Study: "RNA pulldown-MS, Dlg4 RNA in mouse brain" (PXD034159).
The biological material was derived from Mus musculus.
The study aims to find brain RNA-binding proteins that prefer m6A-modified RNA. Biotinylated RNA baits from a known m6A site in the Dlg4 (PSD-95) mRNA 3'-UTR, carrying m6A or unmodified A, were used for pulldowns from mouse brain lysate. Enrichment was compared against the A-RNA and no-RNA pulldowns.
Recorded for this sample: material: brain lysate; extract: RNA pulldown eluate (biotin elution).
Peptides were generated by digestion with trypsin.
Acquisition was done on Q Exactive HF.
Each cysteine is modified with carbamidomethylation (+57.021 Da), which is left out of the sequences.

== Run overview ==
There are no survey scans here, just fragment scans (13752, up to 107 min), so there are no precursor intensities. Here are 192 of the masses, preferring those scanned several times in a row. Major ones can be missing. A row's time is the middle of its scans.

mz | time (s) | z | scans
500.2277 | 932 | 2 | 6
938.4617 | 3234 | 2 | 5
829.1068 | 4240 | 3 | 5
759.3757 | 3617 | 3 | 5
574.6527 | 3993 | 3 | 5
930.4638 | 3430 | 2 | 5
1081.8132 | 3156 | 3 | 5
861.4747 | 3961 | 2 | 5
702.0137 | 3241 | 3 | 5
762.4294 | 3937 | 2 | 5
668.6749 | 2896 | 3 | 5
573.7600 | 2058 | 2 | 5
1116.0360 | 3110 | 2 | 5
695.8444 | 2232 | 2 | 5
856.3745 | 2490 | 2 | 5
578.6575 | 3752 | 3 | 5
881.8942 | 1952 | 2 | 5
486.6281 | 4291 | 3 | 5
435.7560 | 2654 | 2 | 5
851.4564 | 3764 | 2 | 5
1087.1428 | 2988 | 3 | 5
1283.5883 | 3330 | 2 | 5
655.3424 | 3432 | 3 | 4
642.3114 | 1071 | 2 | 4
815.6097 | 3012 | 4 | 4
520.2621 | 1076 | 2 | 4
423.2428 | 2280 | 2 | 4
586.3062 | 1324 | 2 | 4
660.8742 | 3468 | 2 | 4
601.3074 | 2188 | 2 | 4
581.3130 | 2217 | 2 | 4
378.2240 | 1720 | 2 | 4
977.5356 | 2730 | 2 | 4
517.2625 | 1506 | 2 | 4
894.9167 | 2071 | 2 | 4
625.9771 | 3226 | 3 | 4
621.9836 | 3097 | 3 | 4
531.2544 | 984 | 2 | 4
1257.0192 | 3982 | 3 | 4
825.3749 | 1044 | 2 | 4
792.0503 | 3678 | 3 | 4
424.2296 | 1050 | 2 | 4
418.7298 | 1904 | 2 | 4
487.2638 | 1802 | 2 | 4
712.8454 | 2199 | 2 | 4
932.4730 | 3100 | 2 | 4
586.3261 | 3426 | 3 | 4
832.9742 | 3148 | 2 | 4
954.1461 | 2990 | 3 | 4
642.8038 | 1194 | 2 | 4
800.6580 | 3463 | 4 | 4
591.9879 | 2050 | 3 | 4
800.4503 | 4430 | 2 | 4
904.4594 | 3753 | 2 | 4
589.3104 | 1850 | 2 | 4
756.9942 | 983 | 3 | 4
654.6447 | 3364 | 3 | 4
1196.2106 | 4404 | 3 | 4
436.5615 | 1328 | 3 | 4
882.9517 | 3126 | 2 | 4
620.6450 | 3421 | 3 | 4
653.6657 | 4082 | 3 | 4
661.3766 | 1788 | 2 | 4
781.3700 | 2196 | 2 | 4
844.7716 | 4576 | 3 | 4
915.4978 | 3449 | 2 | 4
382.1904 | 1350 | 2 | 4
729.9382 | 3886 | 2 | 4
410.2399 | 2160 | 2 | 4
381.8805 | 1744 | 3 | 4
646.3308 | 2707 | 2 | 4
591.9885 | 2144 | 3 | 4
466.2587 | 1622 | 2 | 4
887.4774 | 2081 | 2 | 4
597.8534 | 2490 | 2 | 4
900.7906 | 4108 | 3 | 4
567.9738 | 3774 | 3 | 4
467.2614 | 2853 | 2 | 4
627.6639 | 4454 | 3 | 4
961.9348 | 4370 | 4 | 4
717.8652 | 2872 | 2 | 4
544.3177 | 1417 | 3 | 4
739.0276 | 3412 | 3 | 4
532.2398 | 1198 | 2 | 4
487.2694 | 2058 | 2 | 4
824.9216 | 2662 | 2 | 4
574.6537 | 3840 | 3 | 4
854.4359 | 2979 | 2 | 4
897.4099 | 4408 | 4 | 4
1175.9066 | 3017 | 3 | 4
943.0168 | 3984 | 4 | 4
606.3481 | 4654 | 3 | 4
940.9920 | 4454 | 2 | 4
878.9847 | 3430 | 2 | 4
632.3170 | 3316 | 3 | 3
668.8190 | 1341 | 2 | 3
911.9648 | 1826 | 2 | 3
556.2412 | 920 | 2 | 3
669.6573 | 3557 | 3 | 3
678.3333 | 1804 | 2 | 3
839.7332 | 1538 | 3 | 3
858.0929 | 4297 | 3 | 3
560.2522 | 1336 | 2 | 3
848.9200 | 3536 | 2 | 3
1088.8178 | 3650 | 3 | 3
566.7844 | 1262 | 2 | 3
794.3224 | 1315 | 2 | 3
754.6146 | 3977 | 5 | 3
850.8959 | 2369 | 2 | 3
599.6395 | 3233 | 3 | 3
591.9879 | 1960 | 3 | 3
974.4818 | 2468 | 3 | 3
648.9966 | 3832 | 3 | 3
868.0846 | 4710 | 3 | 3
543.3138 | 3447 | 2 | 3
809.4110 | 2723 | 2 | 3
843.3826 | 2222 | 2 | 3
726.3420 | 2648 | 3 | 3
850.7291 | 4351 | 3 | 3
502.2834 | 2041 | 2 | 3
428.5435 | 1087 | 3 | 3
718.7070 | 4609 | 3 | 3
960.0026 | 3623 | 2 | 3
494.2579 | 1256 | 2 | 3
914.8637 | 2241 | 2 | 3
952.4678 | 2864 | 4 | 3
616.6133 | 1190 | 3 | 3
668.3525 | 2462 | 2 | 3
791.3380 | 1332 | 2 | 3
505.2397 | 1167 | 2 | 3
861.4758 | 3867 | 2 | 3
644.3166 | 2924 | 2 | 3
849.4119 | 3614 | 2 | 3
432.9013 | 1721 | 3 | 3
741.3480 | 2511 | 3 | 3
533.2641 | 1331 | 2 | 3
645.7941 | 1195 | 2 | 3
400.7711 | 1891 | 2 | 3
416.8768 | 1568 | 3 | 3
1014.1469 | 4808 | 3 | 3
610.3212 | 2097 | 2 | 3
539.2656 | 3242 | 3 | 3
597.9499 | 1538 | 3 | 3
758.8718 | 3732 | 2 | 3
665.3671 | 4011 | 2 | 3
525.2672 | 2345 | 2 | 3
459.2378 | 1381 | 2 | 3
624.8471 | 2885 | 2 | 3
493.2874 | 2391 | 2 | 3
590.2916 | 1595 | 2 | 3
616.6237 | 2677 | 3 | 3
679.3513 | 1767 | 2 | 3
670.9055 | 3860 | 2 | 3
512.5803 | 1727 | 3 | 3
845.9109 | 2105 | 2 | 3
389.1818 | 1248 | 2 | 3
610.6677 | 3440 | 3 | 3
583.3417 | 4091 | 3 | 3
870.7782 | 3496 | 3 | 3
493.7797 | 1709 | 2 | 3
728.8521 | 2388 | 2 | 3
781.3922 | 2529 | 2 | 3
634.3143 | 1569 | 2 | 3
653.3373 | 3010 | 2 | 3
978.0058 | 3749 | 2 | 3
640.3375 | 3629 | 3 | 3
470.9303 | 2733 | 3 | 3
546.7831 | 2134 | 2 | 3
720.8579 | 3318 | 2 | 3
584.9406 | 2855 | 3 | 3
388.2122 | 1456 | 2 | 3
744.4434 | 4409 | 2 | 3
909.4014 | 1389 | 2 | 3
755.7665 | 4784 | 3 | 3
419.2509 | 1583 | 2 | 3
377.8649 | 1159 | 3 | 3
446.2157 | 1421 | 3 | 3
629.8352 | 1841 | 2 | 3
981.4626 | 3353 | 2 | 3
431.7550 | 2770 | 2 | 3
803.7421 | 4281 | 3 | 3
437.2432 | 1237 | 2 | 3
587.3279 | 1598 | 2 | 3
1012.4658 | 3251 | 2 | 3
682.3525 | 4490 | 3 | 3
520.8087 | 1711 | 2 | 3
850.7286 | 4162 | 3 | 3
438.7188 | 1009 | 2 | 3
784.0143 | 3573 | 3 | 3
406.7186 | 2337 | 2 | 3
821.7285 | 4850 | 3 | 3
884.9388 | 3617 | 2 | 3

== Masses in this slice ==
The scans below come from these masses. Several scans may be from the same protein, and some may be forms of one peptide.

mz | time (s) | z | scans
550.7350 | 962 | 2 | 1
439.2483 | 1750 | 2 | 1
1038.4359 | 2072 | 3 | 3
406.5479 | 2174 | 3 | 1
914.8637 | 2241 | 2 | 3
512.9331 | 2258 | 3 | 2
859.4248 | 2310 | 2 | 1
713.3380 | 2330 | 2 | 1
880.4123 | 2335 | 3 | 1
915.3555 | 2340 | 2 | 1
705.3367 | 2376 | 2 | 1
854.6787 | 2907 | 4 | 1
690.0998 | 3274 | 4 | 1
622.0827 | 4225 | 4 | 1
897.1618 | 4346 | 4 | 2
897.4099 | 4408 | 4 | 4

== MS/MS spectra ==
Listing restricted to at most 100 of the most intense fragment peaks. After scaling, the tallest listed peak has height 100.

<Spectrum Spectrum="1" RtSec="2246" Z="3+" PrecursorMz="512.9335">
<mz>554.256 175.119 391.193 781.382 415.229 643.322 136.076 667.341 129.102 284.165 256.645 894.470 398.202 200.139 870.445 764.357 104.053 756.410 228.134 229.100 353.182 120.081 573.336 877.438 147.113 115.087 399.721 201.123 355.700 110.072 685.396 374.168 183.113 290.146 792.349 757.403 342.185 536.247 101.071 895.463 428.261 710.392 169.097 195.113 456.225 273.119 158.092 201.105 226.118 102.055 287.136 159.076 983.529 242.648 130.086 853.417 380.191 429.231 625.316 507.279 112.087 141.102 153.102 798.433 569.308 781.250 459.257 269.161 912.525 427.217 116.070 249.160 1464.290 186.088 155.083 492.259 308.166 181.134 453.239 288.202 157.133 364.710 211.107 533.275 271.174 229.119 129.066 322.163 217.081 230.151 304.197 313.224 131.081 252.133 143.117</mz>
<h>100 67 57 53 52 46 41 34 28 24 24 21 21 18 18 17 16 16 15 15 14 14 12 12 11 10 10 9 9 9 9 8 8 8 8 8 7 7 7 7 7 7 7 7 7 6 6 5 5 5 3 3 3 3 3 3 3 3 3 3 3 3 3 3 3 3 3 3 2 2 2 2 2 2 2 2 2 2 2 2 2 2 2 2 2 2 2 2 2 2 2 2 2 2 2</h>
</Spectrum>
Best match: KTGQPMINLYTDR
Est. probability: 0.99
From: RNA-binding protein FUS (Fus, P56959)
Assignments:
  101.071 imm Q
  104.053 imm M
  112.087 imm R-NH3
  131.081 internal-TG-CO
  136.076 imm Y
  158.092 y1-NH3
  159.076 internal-TG
  175.119 y1
  186.088 internal-GQ
  200.139 internal-IN-CO
  201.105 internal-PM-CO
  217.081 internal-TD
  226.118 internal-QP
  228.134 internal-IN
  229.100 internal-PM
  230.151 b2
  256.645 b5²⁺
  269.161 b3-H2O
  273.119 y2-NH3
  287.136 internal-TGQ
  290.146 y2
  322.163 b6²⁺
  342.185 internal-PMI
  374.168 y3-NH3
  391.193 y3
  398.202 b4-NH3
  415.229 b4
  427.217 b8-NH3²⁺
  456.225 internal-PMIN
  536.247 y4-H2O
  554.256 y4
  569.308 internal-PMINL
  625.316 b6-H2O
  643.322 b6
  667.341 y5
  756.410 b7
  764.357 y6-NH3
  781.382 y6
  853.417 b8-NH3
  870.445 b8
  877.438 y7-NH3
  894.470 y7
  983.529 b9

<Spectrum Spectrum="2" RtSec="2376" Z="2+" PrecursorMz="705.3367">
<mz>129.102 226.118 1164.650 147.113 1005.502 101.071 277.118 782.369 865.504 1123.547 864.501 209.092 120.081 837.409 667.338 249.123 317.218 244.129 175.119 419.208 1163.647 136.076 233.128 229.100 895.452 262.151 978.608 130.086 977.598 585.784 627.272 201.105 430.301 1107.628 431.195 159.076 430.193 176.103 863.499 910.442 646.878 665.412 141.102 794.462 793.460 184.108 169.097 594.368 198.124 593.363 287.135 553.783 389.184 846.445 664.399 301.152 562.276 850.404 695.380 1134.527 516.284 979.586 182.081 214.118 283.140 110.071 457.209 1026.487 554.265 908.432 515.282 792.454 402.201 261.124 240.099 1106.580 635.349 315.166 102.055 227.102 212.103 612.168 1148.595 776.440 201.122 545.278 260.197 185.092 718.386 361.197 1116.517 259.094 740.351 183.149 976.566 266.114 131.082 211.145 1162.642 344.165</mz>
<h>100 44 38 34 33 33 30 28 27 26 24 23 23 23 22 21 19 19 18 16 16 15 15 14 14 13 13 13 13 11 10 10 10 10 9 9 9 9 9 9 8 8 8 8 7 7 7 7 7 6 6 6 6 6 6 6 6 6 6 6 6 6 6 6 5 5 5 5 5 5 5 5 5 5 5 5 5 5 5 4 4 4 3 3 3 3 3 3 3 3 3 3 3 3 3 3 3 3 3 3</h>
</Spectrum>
Best match: unassigned

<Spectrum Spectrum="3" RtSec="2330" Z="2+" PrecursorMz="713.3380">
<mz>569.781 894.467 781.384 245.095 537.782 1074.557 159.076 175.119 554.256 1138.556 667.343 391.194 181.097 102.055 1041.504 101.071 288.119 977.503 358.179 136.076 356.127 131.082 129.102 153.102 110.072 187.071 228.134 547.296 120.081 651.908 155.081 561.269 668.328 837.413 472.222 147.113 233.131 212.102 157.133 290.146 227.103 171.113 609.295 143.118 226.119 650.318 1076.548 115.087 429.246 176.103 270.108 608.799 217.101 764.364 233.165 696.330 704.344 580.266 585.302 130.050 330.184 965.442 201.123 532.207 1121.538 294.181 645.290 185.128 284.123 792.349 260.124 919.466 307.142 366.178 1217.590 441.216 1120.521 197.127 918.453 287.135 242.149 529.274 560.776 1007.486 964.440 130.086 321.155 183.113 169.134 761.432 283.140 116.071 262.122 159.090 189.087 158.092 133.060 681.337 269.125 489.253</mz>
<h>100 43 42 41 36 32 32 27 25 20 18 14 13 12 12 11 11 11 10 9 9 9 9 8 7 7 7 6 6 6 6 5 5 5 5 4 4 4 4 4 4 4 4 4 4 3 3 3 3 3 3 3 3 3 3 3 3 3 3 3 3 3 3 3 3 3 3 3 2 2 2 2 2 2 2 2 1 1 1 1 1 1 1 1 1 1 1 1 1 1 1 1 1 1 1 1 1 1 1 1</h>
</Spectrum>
Against scan 1, the neutral mass is about 111.12 Da lighter. Shared peaks include that scan's y1, y2, y3, y4, y5, y6 and y7. Moved by the same mass: scan 1's b6 to 532.207 (b5 here), b7 to 645.290 (b6 here).
Best match: TGQ(deam)PM(ox)INLYTDR
Est. probability: 0.98
From: RNA-binding protein FUS (Fus, P56959)
Assignments:
  131.082 a2
  136.076 imm Y
  158.092 y1-NH3
  159.076 b2
  175.119 y1
  187.071 internal-GQ(deam)
  217.101 internal-PM(ox)-CO
  227.103 internal-Q(deam)P
  228.134 internal-IN
  245.095 internal-PM(ox)
  260.124 a3
  270.108 b3-H2O
  284.123 internal-GQ(deam)P
  288.119 b3
  290.146 y2
  358.179 internal-PM(ox)I
  391.194 y3
  472.222 internal-PM(ox)IN
  532.207 b5
  537.782 y9-CH4SO²⁺
  554.256 y4
  560.776 y9-H2O²⁺
  561.269 y9-NH3²⁺
  569.781 y9²⁺
  645.290 b6
  650.318 y5-NH3
  667.343 y5
  681.337 parent-CH4SO²⁺
  764.364 y6-NH3
  781.384 y6
  894.467 y7
  977.503 y8-CH4SO
  1041.504 y8
  1074.557 y9-CH4SO
  1121.538 y9-NH3
  1138.556 y9

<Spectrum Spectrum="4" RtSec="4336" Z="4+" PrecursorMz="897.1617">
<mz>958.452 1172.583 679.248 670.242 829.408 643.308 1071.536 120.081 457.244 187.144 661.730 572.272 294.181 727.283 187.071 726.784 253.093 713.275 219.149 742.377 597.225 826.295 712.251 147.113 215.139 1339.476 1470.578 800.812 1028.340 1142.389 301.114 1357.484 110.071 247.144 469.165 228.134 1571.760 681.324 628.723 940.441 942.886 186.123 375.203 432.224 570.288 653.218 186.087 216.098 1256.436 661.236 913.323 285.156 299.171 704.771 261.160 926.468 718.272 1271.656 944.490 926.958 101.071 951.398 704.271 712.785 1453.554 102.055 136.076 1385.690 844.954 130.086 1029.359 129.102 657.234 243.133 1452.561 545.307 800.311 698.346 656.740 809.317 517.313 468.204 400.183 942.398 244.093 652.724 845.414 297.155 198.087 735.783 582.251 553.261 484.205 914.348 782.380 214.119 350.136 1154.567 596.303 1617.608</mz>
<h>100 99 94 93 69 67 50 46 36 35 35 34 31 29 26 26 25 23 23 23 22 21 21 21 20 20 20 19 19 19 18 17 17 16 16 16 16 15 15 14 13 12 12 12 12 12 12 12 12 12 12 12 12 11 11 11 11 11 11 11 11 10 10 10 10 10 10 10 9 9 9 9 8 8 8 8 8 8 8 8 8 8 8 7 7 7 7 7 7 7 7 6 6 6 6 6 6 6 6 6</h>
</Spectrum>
Best match: HDSEQDNSDNNTIFVQGLGENVTIESVADYFK
Est. probability: 0.99
From: RNA-binding protein FUS (Fus, P56959)
Assignments:
  101.071 imm Q
  102.055 imm E
  110.071 imm H
  120.081 imm F
  129.102 y1-H2O
  130.086 y1-NH3
  136.076 imm Y
  147.113 y1
  186.087 internal-QG
  186.123 internal-NV-CO
  187.071 internal-GE
  187.144 internal-TI-CO
  198.087 internal-NT-H2O
  214.119 internal-NV
  215.139 internal-TI
  216.098 internal-NT
  219.149 internal-FV-CO
  228.134 internal-VQ
  243.133 internal-IE
  244.093 internal-QD
  247.144 internal-FV
  253.093 b2
  261.160 internal-IF
  285.156 internal-VQG
  294.181 y2
  299.171 internal-QGL
  301.114 internal-GEN
  350.136 internal-ADY
  375.203 internal-FVQ
  400.183 internal-GENV
  432.224 internal-FVQG
  457.244 y3
  469.165 b4
  572.272 y4
  597.225 b5
  628.723 b11²⁺
  643.308 y5
  670.242 b12-H2O²⁺
  679.248 b12²⁺
  712.251 b6
  726.784 b13-H2O²⁺
  727.283 b13-NH3²⁺
  735.783 b13²⁺
  742.377 y6
  800.311 b14-H2O²⁺
  800.812 b14-NH3²⁺
  809.317 b14²⁺
  826.295 b7
  829.408 y7
  913.323 b8
  926.468 y17-H2O²⁺
  926.958 y17-NH3²⁺
  940.441 y8-H2O
  942.398 b17-H2O²⁺
  942.886 b17-NH3²⁺
  951.398 b17²⁺
  958.452 y8
  1071.536 y9
  1142.389 b10
  1154.567 y10-H2O
  1172.583 y10
  1256.436 b11
  1271.656 y11
  1339.476 b12-H2O
  1357.484 b12
  1385.690 y12
  1452.561 b13-H2O
  1453.554 b13-NH3
  1470.578 b13
  1571.760 y14

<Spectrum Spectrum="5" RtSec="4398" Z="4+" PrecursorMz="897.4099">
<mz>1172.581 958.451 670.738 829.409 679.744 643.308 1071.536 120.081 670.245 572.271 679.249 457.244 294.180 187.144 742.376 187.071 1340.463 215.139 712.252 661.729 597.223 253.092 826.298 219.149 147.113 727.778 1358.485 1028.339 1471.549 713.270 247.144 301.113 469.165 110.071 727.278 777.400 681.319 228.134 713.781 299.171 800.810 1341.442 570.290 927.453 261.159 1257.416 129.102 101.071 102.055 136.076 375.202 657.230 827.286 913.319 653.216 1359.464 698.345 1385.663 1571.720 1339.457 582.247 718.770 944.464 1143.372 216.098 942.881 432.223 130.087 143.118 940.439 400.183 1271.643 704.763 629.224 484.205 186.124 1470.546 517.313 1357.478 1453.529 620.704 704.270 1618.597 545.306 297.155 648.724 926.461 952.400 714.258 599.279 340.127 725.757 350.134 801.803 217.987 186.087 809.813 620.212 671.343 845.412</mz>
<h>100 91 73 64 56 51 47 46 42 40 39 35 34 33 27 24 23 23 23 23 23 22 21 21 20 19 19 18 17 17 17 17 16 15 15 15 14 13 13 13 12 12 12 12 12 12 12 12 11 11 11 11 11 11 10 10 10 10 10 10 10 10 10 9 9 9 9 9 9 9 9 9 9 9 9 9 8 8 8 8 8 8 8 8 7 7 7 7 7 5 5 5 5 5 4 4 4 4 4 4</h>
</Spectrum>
Compared with scan 4, this peptide measures about 0.99 Da heavier. The peaks in common include that scan's y4, y5, y6, y7, y8, y9, y10 and y11. Moved by the same mass, divided by the ion's charge: that scan's b10 to 1143.372, b11 to 1257.416, b11²⁺ to 629.224, b12 to 1358.485, b12²⁺ to 679.744.
Best match: HDSEQDNSDN(deam)NTIFVQGLGENVTIESVADYFK
Est. probability: 0.90
Not ruled out: HDSEQDNSDNN(deam)TIFVQGLGENVTIESVADYFK, probability 0.05
From: RNA-binding protein FUS (Fus, P56959)
Assignments, taking the likeliest candidate:
  101.071 imm Q
  102.055 imm E
  110.071 imm H
  120.081 imm F
  129.102 y1-H2O
  130.087 y1-NH3
  136.076 imm Y
  147.113 y1
  186.087 internal-QG
  187.071 internal-GE
  187.144 internal-TI-CO
  215.139 internal-TI
  216.098 internal-NT
  219.149 internal-FV-CO
  228.134 internal-VQ
  247.144 internal-FV
  253.092 b2
  261.159 internal-IF
  294.180 y2
  299.171 internal-QGL
  301.113 internal-GEN
  340.127 b3
  350.134 internal-ADY
  375.202 internal-FVQ
  400.183 internal-GENV
  432.223 internal-FVQG
  457.244 y3
  469.165 b4
  572.271 y4
  597.223 b5
  620.212 b11-H2O²⁺
  620.704 b11-NH3²⁺
  629.224 b11²⁺
  643.308 y5
  670.738 b12-H2O²⁺
  679.744 b12²⁺
  712.252 b6
  727.278 b13-H2O²⁺
  727.778 b13-NH3²⁺
  742.376 y6
  800.810 b14-H2O²⁺
  809.813 b14²⁺
  826.298 b7
  829.409 y7
  913.319 b8
  926.461 y17-H2O²⁺
  940.439 y8-H2O
  942.881 b17-H2O²⁺
  958.451 y8
  1028.339 b9
  1071.536 y9
  1143.372 b10
  1172.581 y10
  1257.416 b11
  1271.643 y11
  1340.463 b12-H2O
  1341.442 b12-NH3
  1358.485 b12
  1453.529 b13-H2O
  1471.549 b13
  1618.597 b14

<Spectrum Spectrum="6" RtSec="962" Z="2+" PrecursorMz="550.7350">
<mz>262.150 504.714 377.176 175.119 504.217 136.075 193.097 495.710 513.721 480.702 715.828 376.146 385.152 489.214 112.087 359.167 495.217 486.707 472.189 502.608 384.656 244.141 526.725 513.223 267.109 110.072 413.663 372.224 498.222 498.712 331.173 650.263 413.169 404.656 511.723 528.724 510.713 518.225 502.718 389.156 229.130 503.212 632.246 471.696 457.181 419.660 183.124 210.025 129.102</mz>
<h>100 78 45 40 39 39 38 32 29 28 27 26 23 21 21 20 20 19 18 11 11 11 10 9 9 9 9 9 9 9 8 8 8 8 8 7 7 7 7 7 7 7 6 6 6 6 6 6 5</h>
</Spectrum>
Best match: unknown

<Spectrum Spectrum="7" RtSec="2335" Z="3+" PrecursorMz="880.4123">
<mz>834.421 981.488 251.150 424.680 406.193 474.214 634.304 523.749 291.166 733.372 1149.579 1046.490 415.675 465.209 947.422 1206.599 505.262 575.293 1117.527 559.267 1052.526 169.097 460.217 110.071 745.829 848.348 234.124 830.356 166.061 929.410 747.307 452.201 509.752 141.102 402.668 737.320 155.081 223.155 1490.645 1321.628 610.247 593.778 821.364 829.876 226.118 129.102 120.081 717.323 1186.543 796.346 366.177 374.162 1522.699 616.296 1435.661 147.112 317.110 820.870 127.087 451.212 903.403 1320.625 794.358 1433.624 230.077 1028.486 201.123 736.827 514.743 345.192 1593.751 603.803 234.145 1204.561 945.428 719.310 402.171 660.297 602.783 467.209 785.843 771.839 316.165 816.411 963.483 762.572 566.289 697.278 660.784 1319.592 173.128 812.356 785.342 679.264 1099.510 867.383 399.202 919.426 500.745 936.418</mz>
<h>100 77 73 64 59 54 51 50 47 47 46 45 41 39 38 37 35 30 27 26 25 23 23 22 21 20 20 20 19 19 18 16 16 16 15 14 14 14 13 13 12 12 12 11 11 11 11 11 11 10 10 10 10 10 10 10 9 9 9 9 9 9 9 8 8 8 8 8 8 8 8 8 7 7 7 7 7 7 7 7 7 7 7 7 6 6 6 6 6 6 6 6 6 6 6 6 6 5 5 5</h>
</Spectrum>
Best match: LHDEDHTVVASNN(deam)GPAFTVEVDGSK
Est. probability: 0.85
Not ruled out: LHDEDHTVVASN(deam)NGPAFTVEVDGSK, probability 0.15
From: Propionyl-CoA carboxylase alpha chain, mitochondrial (Pcca, Q91ZA3)
Assignments, taking the likeliest candidate:
  110.071 imm H
  120.081 imm F
  127.087 internal-GP-CO
  129.102 y1-H2O
  141.102 internal-PA-CO
  147.112 y1
  155.081 internal-GP
  169.097 internal-PA
  173.128 internal-TV-CO
  201.123 internal-TV
  223.155 a2
  226.118 internal-GPA
  230.077 internal-NN(deam)
  234.145 y2
  251.150 b2
  291.166 y3
  316.165 internal-PAF
  317.110 internal-SNN(deam)
  366.177 b3
  406.193 y4
  415.675 b7-H2O²⁺
  424.680 b7²⁺
  465.209 b8-H2O²⁺
  474.214 b8²⁺
  505.262 y5
  514.743 b9-H2O²⁺
  523.749 b9²⁺
  559.267 b10²⁺
  566.289 y11-H2O²⁺
  575.293 y11²⁺
  593.778 b11-H2O²⁺
  602.783 b11²⁺
  603.803 y12²⁺
  610.247 b5
  616.296 y6-H2O
  634.304 y6
  717.323 b13²⁺
  719.310 a6
  733.372 y7
  736.827 b14-H2O²⁺
  737.320 b14-NH3²⁺
  745.829 b14²⁺
  747.307 b6
  785.843 b15-NH3²⁺
  794.358 b15²⁺
  816.411 y8-H2O
  820.870 b16-H2O²⁺
  821.364 b16-NH3²⁺
  829.876 b16²⁺
  834.421 y8
  848.348 b7
  903.403 b17²⁺
  919.426 a8
  929.410 b8-H2O
  947.422 b8
  963.483 y9-H2O
  981.488 y9
  1028.486 b9-H2O
  1046.490 b9
  1052.526 y10
  1099.510 b10-H2O
  1117.527 b10
  1149.579 y11
  1186.543 b11-H2O
  1204.561 b11
  1206.599 y12
  1321.628 y13
  1433.624 b13
  1435.661 y14
  1490.645 b14
  1522.699 y15
  1593.751 y16

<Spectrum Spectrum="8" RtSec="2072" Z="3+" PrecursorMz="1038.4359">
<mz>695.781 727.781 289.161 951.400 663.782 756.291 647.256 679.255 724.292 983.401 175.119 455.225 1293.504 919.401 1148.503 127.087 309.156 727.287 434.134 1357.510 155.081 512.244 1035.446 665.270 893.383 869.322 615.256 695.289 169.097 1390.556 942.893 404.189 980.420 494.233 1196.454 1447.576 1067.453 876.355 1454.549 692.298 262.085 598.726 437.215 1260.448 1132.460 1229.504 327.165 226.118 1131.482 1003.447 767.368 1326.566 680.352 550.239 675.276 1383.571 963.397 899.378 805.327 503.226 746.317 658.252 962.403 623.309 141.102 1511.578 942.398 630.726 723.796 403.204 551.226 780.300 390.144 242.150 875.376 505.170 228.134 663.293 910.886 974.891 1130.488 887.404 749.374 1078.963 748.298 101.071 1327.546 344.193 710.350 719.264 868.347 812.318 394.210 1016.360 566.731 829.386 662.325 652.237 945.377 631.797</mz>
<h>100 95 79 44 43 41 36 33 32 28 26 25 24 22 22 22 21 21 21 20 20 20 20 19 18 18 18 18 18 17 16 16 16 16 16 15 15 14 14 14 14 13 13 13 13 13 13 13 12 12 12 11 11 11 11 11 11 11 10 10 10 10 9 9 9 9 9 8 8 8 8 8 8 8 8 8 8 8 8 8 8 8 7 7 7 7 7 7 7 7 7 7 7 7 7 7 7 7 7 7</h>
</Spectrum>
Best match: no confident match

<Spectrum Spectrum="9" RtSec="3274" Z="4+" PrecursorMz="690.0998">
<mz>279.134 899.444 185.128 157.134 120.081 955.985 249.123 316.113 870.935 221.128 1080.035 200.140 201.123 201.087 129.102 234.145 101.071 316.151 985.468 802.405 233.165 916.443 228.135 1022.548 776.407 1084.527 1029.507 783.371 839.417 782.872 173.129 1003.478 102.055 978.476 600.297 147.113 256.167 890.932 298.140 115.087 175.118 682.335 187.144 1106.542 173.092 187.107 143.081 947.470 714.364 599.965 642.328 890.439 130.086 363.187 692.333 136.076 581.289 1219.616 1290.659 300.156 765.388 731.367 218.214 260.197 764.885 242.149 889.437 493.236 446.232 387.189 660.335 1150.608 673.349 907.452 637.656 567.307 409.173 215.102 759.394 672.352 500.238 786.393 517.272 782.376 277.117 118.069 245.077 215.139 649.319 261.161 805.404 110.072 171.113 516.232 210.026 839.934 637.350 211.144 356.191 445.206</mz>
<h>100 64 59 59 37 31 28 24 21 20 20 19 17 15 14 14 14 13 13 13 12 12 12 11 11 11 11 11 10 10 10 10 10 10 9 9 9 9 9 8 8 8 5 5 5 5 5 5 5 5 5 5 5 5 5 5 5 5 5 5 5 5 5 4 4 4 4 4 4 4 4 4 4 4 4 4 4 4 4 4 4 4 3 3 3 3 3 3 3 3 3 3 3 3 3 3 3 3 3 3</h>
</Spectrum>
Best match: LAAEDVTFIGPDTHAIQAMGDKIESK
Est. probability: 0.99
From: Propionyl-CoA carboxylase alpha chain, mitochondrial (Pcca, Q91ZA3)
Assignments:
  101.071 imm Q
  102.055 imm E
  110.072 imm H
  115.087 internal-AA-CO
  120.081 imm F
  129.102 y1-H2O
  130.086 y1-NH3
  143.081 internal-AA
  147.113 y1
  157.134 a2
  171.113 internal-IG
  173.092 y3-H2O²⁺
  173.129 internal-VT-CO
  185.128 b2
  187.107 internal-DV-CO
  201.087 internal-AE
  201.123 internal-VT
  215.102 internal-DV
  221.128 internal-TF-CO
  234.145 y2
  242.149 internal-IQ
  245.077 internal-ED
  249.123 internal-TF
  256.167 b3
  298.140 internal-DVT-H2O
  316.113 internal-AED
  316.151 internal-DVT
  363.187 y3
  500.238 b5
  581.289 b6-H2O
  599.965 y17³⁺
  600.297 y17³⁺+i
  637.656 y18³⁺
  682.335 b7-H2O
  714.364 y13²⁺
  759.394 y7-NH3
  764.885 y14²⁺
  765.388 y14²⁺+i
  776.407 y7
  870.935 y16²⁺
  889.437 y8-H2O
  890.439 b17²⁺
  890.932 y17-NH3²⁺
  899.444 y17²⁺
  907.452 y8
  947.470 y18-NH3²⁺
  955.985 y18²⁺
  978.476 y9
  1029.507 y19²⁺
  1080.035 y20²⁺
  1106.542 y10
  1219.616 y11
  1290.659 y12

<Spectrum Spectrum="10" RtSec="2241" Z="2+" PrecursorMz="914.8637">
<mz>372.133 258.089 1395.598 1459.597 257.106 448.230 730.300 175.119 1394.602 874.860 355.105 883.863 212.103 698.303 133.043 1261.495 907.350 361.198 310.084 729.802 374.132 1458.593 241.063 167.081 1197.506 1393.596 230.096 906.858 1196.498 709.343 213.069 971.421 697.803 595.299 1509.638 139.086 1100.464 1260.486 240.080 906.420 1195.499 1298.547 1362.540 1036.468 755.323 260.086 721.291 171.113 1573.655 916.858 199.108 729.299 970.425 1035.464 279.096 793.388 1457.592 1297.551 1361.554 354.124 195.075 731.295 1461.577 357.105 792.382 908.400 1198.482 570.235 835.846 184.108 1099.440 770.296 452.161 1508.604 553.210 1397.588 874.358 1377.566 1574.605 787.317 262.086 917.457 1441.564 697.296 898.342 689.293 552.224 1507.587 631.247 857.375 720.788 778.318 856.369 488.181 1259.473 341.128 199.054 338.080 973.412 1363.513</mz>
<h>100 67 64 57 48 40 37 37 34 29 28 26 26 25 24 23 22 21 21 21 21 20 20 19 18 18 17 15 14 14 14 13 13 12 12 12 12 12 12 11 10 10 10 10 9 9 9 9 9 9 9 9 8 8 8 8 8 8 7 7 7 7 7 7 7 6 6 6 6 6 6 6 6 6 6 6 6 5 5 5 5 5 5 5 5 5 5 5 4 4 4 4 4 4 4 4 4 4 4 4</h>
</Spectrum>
Best match: CPNPTCENM(ox)NFSWR
Est. probability: 0.99
From: RNA-binding protein FUS (Fus, P56959)
Assignments:
  133.043 a1
  175.119 y1
  230.096 a2
  240.080 b2-H2O
  258.089 b2
  354.124 b3-H2O
  355.105 b3-NH3
  361.198 y2
  372.133 b3
  448.230 y3
  452.161 b4-NH3
  488.181 internal-PTCE
  552.224 b5-H2O
  553.210 b5-NH3
  570.235 b5
  595.299 y4
  697.296 y11-CH4SO²⁺
  709.343 y5
  720.788 y11-NH3²⁺
  729.299 y11²⁺
  792.382 y6-CH4SO
  856.369 y6
  857.375 y6+i
  906.420 y7-CH4SO
  970.425 y7
  1035.464 y8-CH4SO
  1036.468 y8-CH4SO+i
  1195.499 y9-CH4SO
  1196.498 y9-CH4SO+i
  1197.506 y9-CH4SO+2i
  1393.596 y11-CH4SO
  1457.592 y11

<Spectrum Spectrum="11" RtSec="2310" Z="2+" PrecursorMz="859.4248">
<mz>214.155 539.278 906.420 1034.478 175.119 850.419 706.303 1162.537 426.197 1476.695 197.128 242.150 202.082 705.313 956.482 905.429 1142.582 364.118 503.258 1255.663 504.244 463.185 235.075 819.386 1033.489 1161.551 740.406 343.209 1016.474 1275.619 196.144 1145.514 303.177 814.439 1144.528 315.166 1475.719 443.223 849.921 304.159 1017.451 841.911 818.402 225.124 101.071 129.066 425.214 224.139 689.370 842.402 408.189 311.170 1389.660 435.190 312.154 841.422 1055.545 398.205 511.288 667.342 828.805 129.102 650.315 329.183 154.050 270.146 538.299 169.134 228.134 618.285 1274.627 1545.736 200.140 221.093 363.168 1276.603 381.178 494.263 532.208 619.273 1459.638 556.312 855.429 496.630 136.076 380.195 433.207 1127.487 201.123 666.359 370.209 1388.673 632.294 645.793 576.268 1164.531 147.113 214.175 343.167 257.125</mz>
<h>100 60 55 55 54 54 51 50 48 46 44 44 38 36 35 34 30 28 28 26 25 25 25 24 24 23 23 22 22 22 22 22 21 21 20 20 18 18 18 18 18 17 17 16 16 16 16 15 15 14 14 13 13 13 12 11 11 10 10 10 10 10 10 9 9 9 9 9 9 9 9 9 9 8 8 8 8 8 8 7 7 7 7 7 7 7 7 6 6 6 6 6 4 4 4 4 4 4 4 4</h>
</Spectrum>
Best match: SM(ox)EVLSVTDGGSPVPAR
Est. probability: 0.99
From: Serine/threonine-protein kinase BRSK2 (Brsk2, Q69Z98)
Assignments:
  175.119 y1
  235.075 b2
  343.209 y3
  364.118 b3
  435.190 a4
  463.185 b4
  576.268 b5
  666.359 y7-NH3
  740.406 y8
  850.419 parent-H2O²⁺
  855.429 y9
  956.482 y10
  1017.451 b10-H2O
  1055.545 y11
  1142.582 y12
  1255.663 y13
Likely co-fragmented peptide: QISNLQQSISDAEQR, charge 2, m/z 858.93; its peaks: b2 242.150, y2 303.177, b3 329.183, b4 443.223, y4 503.258, b5 556.312, y5 618.285, y6 705.313, y7 818.402, y8 905.429, y9 1033.489, y10 1161.551, y11 1274.627, y12 1388.673, y13 1475.719

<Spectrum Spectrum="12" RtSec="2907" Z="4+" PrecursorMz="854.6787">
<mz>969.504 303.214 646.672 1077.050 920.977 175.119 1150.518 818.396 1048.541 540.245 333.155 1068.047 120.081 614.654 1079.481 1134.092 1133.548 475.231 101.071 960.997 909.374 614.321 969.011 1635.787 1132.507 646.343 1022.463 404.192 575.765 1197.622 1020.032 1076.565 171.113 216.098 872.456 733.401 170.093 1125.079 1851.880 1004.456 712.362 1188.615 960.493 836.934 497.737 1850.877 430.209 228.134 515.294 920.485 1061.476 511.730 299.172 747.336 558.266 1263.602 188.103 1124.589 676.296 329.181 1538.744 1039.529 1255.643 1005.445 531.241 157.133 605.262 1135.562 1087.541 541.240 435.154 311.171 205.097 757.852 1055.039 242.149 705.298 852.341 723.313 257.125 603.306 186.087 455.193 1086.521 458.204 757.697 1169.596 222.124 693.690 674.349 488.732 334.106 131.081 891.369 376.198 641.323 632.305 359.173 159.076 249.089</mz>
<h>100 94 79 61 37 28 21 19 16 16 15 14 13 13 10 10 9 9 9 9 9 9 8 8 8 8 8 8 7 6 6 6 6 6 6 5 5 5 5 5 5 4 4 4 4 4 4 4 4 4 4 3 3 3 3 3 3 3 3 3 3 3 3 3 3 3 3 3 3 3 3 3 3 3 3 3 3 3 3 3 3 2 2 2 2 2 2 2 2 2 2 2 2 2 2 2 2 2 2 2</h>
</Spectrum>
Best match: FGQAATM(ox)EGIGAIGGTPPAFNRPAPGAEFAPNKR selected as M+1
Est. probability: 0.90
From: Non-POU domain-containing octamer-binding protein (Nono, Q99K48)
Assignments:
  101.071 imm Q
  120.081 imm F
  175.119 y1
  205.097 b2
  216.098 internal-GGT
  228.134 internal-GIG
  242.149 internal-IGA
  257.125 internal-GQA
  299.172 internal-GIGA
  303.214 y2
  329.181 internal-IGGT
  333.155 b3
  334.106 internal-M(ox)EG
  376.198 a4
  404.192 b4
  430.209 internal-PAFN
  435.154 internal-TM(ox)EG
  458.204 b5-NH3
  475.231 b5
  558.266 b6-H2O
  646.343 y18³⁺
  705.298 b7-H2O
  723.313 b7
  891.369 b9-H2O
  909.374 b9
  920.485 y17²⁺
  960.493 y18-NH3²⁺
  960.997 y18-NH3²⁺+i
  969.011 y18²⁺
  969.504 y18²⁺+i
  1004.456 b10-H2O
  1022.463 b10
  1039.529 y20-NH3²⁺
  1061.476 b11-H2O
  1068.047 y21-NH3²⁺
  1076.565 y21²⁺
  1079.481 b11
  1086.521 b12-CH4SO
  1124.589 y22-NH3²⁺
  1132.507 b12-H2O
  1150.518 b12
  1188.615 y24-NH3²⁺
  1263.602 b13

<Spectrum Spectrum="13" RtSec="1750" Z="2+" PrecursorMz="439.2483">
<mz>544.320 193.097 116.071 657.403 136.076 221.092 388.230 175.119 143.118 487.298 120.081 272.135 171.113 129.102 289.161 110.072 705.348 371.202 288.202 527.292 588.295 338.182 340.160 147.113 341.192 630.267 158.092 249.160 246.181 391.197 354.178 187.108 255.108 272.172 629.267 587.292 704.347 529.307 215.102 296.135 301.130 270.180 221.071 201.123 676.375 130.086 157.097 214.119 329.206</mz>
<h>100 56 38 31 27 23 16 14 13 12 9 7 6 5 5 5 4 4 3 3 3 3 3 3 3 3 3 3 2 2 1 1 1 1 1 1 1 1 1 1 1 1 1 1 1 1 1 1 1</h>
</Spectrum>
Best match: GYIGVVNR
Est. probability: 0.99
From: Dynamin-1 (Dnm1, P39053) (or a close relative)
Assignments:
  129.102 internal-GV-CO
  136.076 imm Y
  143.118 internal-IG-CO
  157.097 internal-GV
  158.092 y1-NH3
  171.113 internal-IG
  175.119 y1
  193.097 a2
  214.119 internal-VN
  221.092 b2
  270.180 internal-IGV
  272.135 y2-NH3
  289.161 y2
  329.206 y6²⁺
  371.202 y3-NH3
  388.230 y3
  391.197 b4
  487.298 y4
  527.292 y5-NH3
  544.320 y5
  657.403 y6

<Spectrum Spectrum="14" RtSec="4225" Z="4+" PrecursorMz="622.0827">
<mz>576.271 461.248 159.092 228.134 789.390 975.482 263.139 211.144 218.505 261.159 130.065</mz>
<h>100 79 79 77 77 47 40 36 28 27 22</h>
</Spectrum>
Best match: LNVTSTWNLASPLLSVNVDGTQR
Est. probability: 0.60
Not ruled out: none of these, probability 0.40
From: Propionyl-CoA carboxylase alpha chain, mitochondrial (Pcca, Q91ZA3), if the peptide is right
Assignments:
  159.092 imm W
  211.144 internal-PL
  228.134 b2
  461.248 y4
  576.271 y5
  789.390 y7
  975.482 y9

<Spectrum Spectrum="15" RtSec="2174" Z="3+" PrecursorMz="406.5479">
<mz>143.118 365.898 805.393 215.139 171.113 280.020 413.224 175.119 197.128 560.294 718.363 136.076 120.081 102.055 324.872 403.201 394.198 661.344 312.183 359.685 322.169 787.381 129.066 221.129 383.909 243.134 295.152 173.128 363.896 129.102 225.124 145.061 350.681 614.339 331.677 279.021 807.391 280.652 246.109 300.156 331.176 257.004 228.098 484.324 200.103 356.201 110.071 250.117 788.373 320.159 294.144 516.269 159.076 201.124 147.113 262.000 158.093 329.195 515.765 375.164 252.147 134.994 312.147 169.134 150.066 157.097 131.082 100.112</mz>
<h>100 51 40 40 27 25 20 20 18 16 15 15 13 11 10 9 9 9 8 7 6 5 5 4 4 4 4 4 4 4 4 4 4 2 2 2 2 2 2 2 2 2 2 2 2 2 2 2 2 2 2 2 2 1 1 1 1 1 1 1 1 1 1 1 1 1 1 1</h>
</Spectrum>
Best match: GLEISGTFTHR
Est. probability: 0.99
From: AP-2 complex subunit beta (Ap2b1, Q9DBG3)
Assignments:
  102.055 imm E
  110.071 imm H
  120.081 imm F
  131.082 internal-GT-CO
  143.118 a2
  145.061 internal-SG
  158.093 y1-NH3
  159.076 internal-GT
  171.113 b2
  173.128 internal-IS-CO
  175.119 y1
  201.124 internal-IS
  215.139 internal-LE-CO
  225.124 internal-LE-H2O
  228.098 internal-SGT-H2O
  243.134 internal-LE
  246.109 internal-SGT
  280.652 y4²⁺
  295.152 y2-NH3
  300.156 b3
  312.183 y2
  322.169 y5-H2O²⁺
  331.176 y5²⁺
  350.681 y6-H2O²⁺
  359.685 y6²⁺
  394.198 y7-H2O²⁺
  403.201 y7²⁺
  413.224 y3
  560.294 y4
  661.344 y5
  718.363 y6
  787.381 y7-H2O
  788.373 y7-NH3

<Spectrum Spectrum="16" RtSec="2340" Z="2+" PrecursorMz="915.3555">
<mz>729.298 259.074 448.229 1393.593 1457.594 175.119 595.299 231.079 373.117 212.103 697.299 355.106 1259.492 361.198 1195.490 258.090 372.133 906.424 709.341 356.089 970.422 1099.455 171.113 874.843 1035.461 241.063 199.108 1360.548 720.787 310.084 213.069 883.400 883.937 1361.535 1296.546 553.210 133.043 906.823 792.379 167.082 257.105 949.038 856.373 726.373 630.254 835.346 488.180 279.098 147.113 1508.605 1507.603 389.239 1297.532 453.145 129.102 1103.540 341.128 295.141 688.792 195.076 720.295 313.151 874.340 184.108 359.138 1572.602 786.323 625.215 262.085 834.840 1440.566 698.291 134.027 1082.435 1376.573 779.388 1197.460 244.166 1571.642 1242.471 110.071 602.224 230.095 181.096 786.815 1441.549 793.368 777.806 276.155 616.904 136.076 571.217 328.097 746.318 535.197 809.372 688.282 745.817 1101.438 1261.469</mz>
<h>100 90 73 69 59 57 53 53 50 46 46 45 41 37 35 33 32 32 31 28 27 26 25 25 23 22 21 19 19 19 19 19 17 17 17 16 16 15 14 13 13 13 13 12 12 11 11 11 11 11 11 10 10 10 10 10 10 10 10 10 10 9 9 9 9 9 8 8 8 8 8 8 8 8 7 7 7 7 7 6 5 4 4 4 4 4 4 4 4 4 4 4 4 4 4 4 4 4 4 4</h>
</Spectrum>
Against scan 10, the neutral mass is about 0.98 Da heavier. The peaks in common include that scan's y2, y3, y4, y5, y6, y7, y11 and y11²⁺. Moved by the same mass: scan 10's b3 to 373.117, b5 to 571.217.
Best match: CPN(deam)PTCENM(ox)NFSWR
Est. probability: 0.75
Not ruled out: none of these, probability 0.25
From: RNA-binding protein FUS (Fus, P56959), if the peptide is right
Assignments:
  133.043 a1
  171.113 internal-PT-CO
  175.119 y1
  181.096 internal-PT-H2O
  199.108 internal-PT
  230.095 a2
  258.090 b2
  262.085 internal-TC
  341.128 internal-PTC-H2O
  355.106 b3-H2O
  356.089 b3-NH3
  359.138 internal-PTC
  361.198 y2
  373.117 b3
  448.229 y3
  453.145 b4-NH3
  488.180 internal-PTCE
  553.210 b5-H2O
  571.217 b5
  595.299 y4
  602.224 internal-PTCEN
  630.254 y9²⁺
  697.299 y11-CH4SO²⁺
  709.341 y5
  720.295 y11-H2O²⁺
  720.787 y11-NH3²⁺
  729.298 y11²⁺
  777.806 y12-H2O²⁺
  786.815 y12²⁺
  792.379 y6-CH4SO
  835.346 y13²⁺
  856.373 y6
  906.424 y7-CH4SO
  970.422 y7
  1035.461 y8-CH4SO
  1082.435 y8-NH3
  1099.455 y8
  1195.490 y9-CH4SO
  1242.471 y9-NH3
  1259.492 y9
  1296.546 y10-CH4SO
  1360.548 y10
  1393.593 y11-CH4SO
  1440.566 y11-NH3
  1457.594 y11
  1572.602 y12

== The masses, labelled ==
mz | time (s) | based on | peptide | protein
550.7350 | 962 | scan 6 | unassigned | -
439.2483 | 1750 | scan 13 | GYIGVVNR | Dnm1 (or a close relative)
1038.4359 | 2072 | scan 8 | unassigned | -
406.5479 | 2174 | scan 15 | GLEISGTFTHR | Ap2b1
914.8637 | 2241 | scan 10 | CPNPTCENM(ox)NFSWR | Fus
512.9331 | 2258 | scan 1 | KTGQPMINLYTDR | Fus
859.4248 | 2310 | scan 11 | SM(ox)EVLSVTDGGSPVPAR | Brsk2
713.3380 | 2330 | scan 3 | TGQ(deam)PM(ox)INLYTDR | Fus
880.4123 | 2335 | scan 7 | LHDEDHTVVASNN(deam)GPAFTVEVDGSK (site uncertain) | Pcca
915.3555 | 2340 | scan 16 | CPN(deam)PTCENM(ox)NFSWR (uncertain) | Fus, if the peptide is right
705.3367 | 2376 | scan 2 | unassigned | -
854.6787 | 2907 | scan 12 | FGQAATM(ox)EGIGAIGGTPPAFNRPAPGAEFAPNKR selected as M+1 | Nono
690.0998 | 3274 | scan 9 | LAAEDVTFIGPDTHAIQAMGDKIESK | Pcca
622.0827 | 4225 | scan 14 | LNVTSTWNLASPLLSVNVDGTQR (uncertain) | Pcca, if the peptide is right
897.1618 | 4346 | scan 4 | HDSEQDNSDNNTIFVQGLGENVTIESVADYFK | Fus
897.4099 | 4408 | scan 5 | HDSEQDNSDN(deam)NTIFVQGLGENVTIESVADYFK (site uncertain) | Fus

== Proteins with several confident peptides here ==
- Scans 1, 3, 4, 5 and 10: 4 peptides of RNA-binding protein FUS (Fus, P56959). These scans cover residues 268-299, 309-321 and 421-434 of its 518 residues. Scan 16 may belong here too.
- Scans 7 and 9: 2 peptides of Propionyl-CoA carboxylase alpha chain, mitochondrial (Pcca, Q91ZA3). These scans cover residues 152-177 and 561-585 of its 724 residues. Scan 14 may belong here too.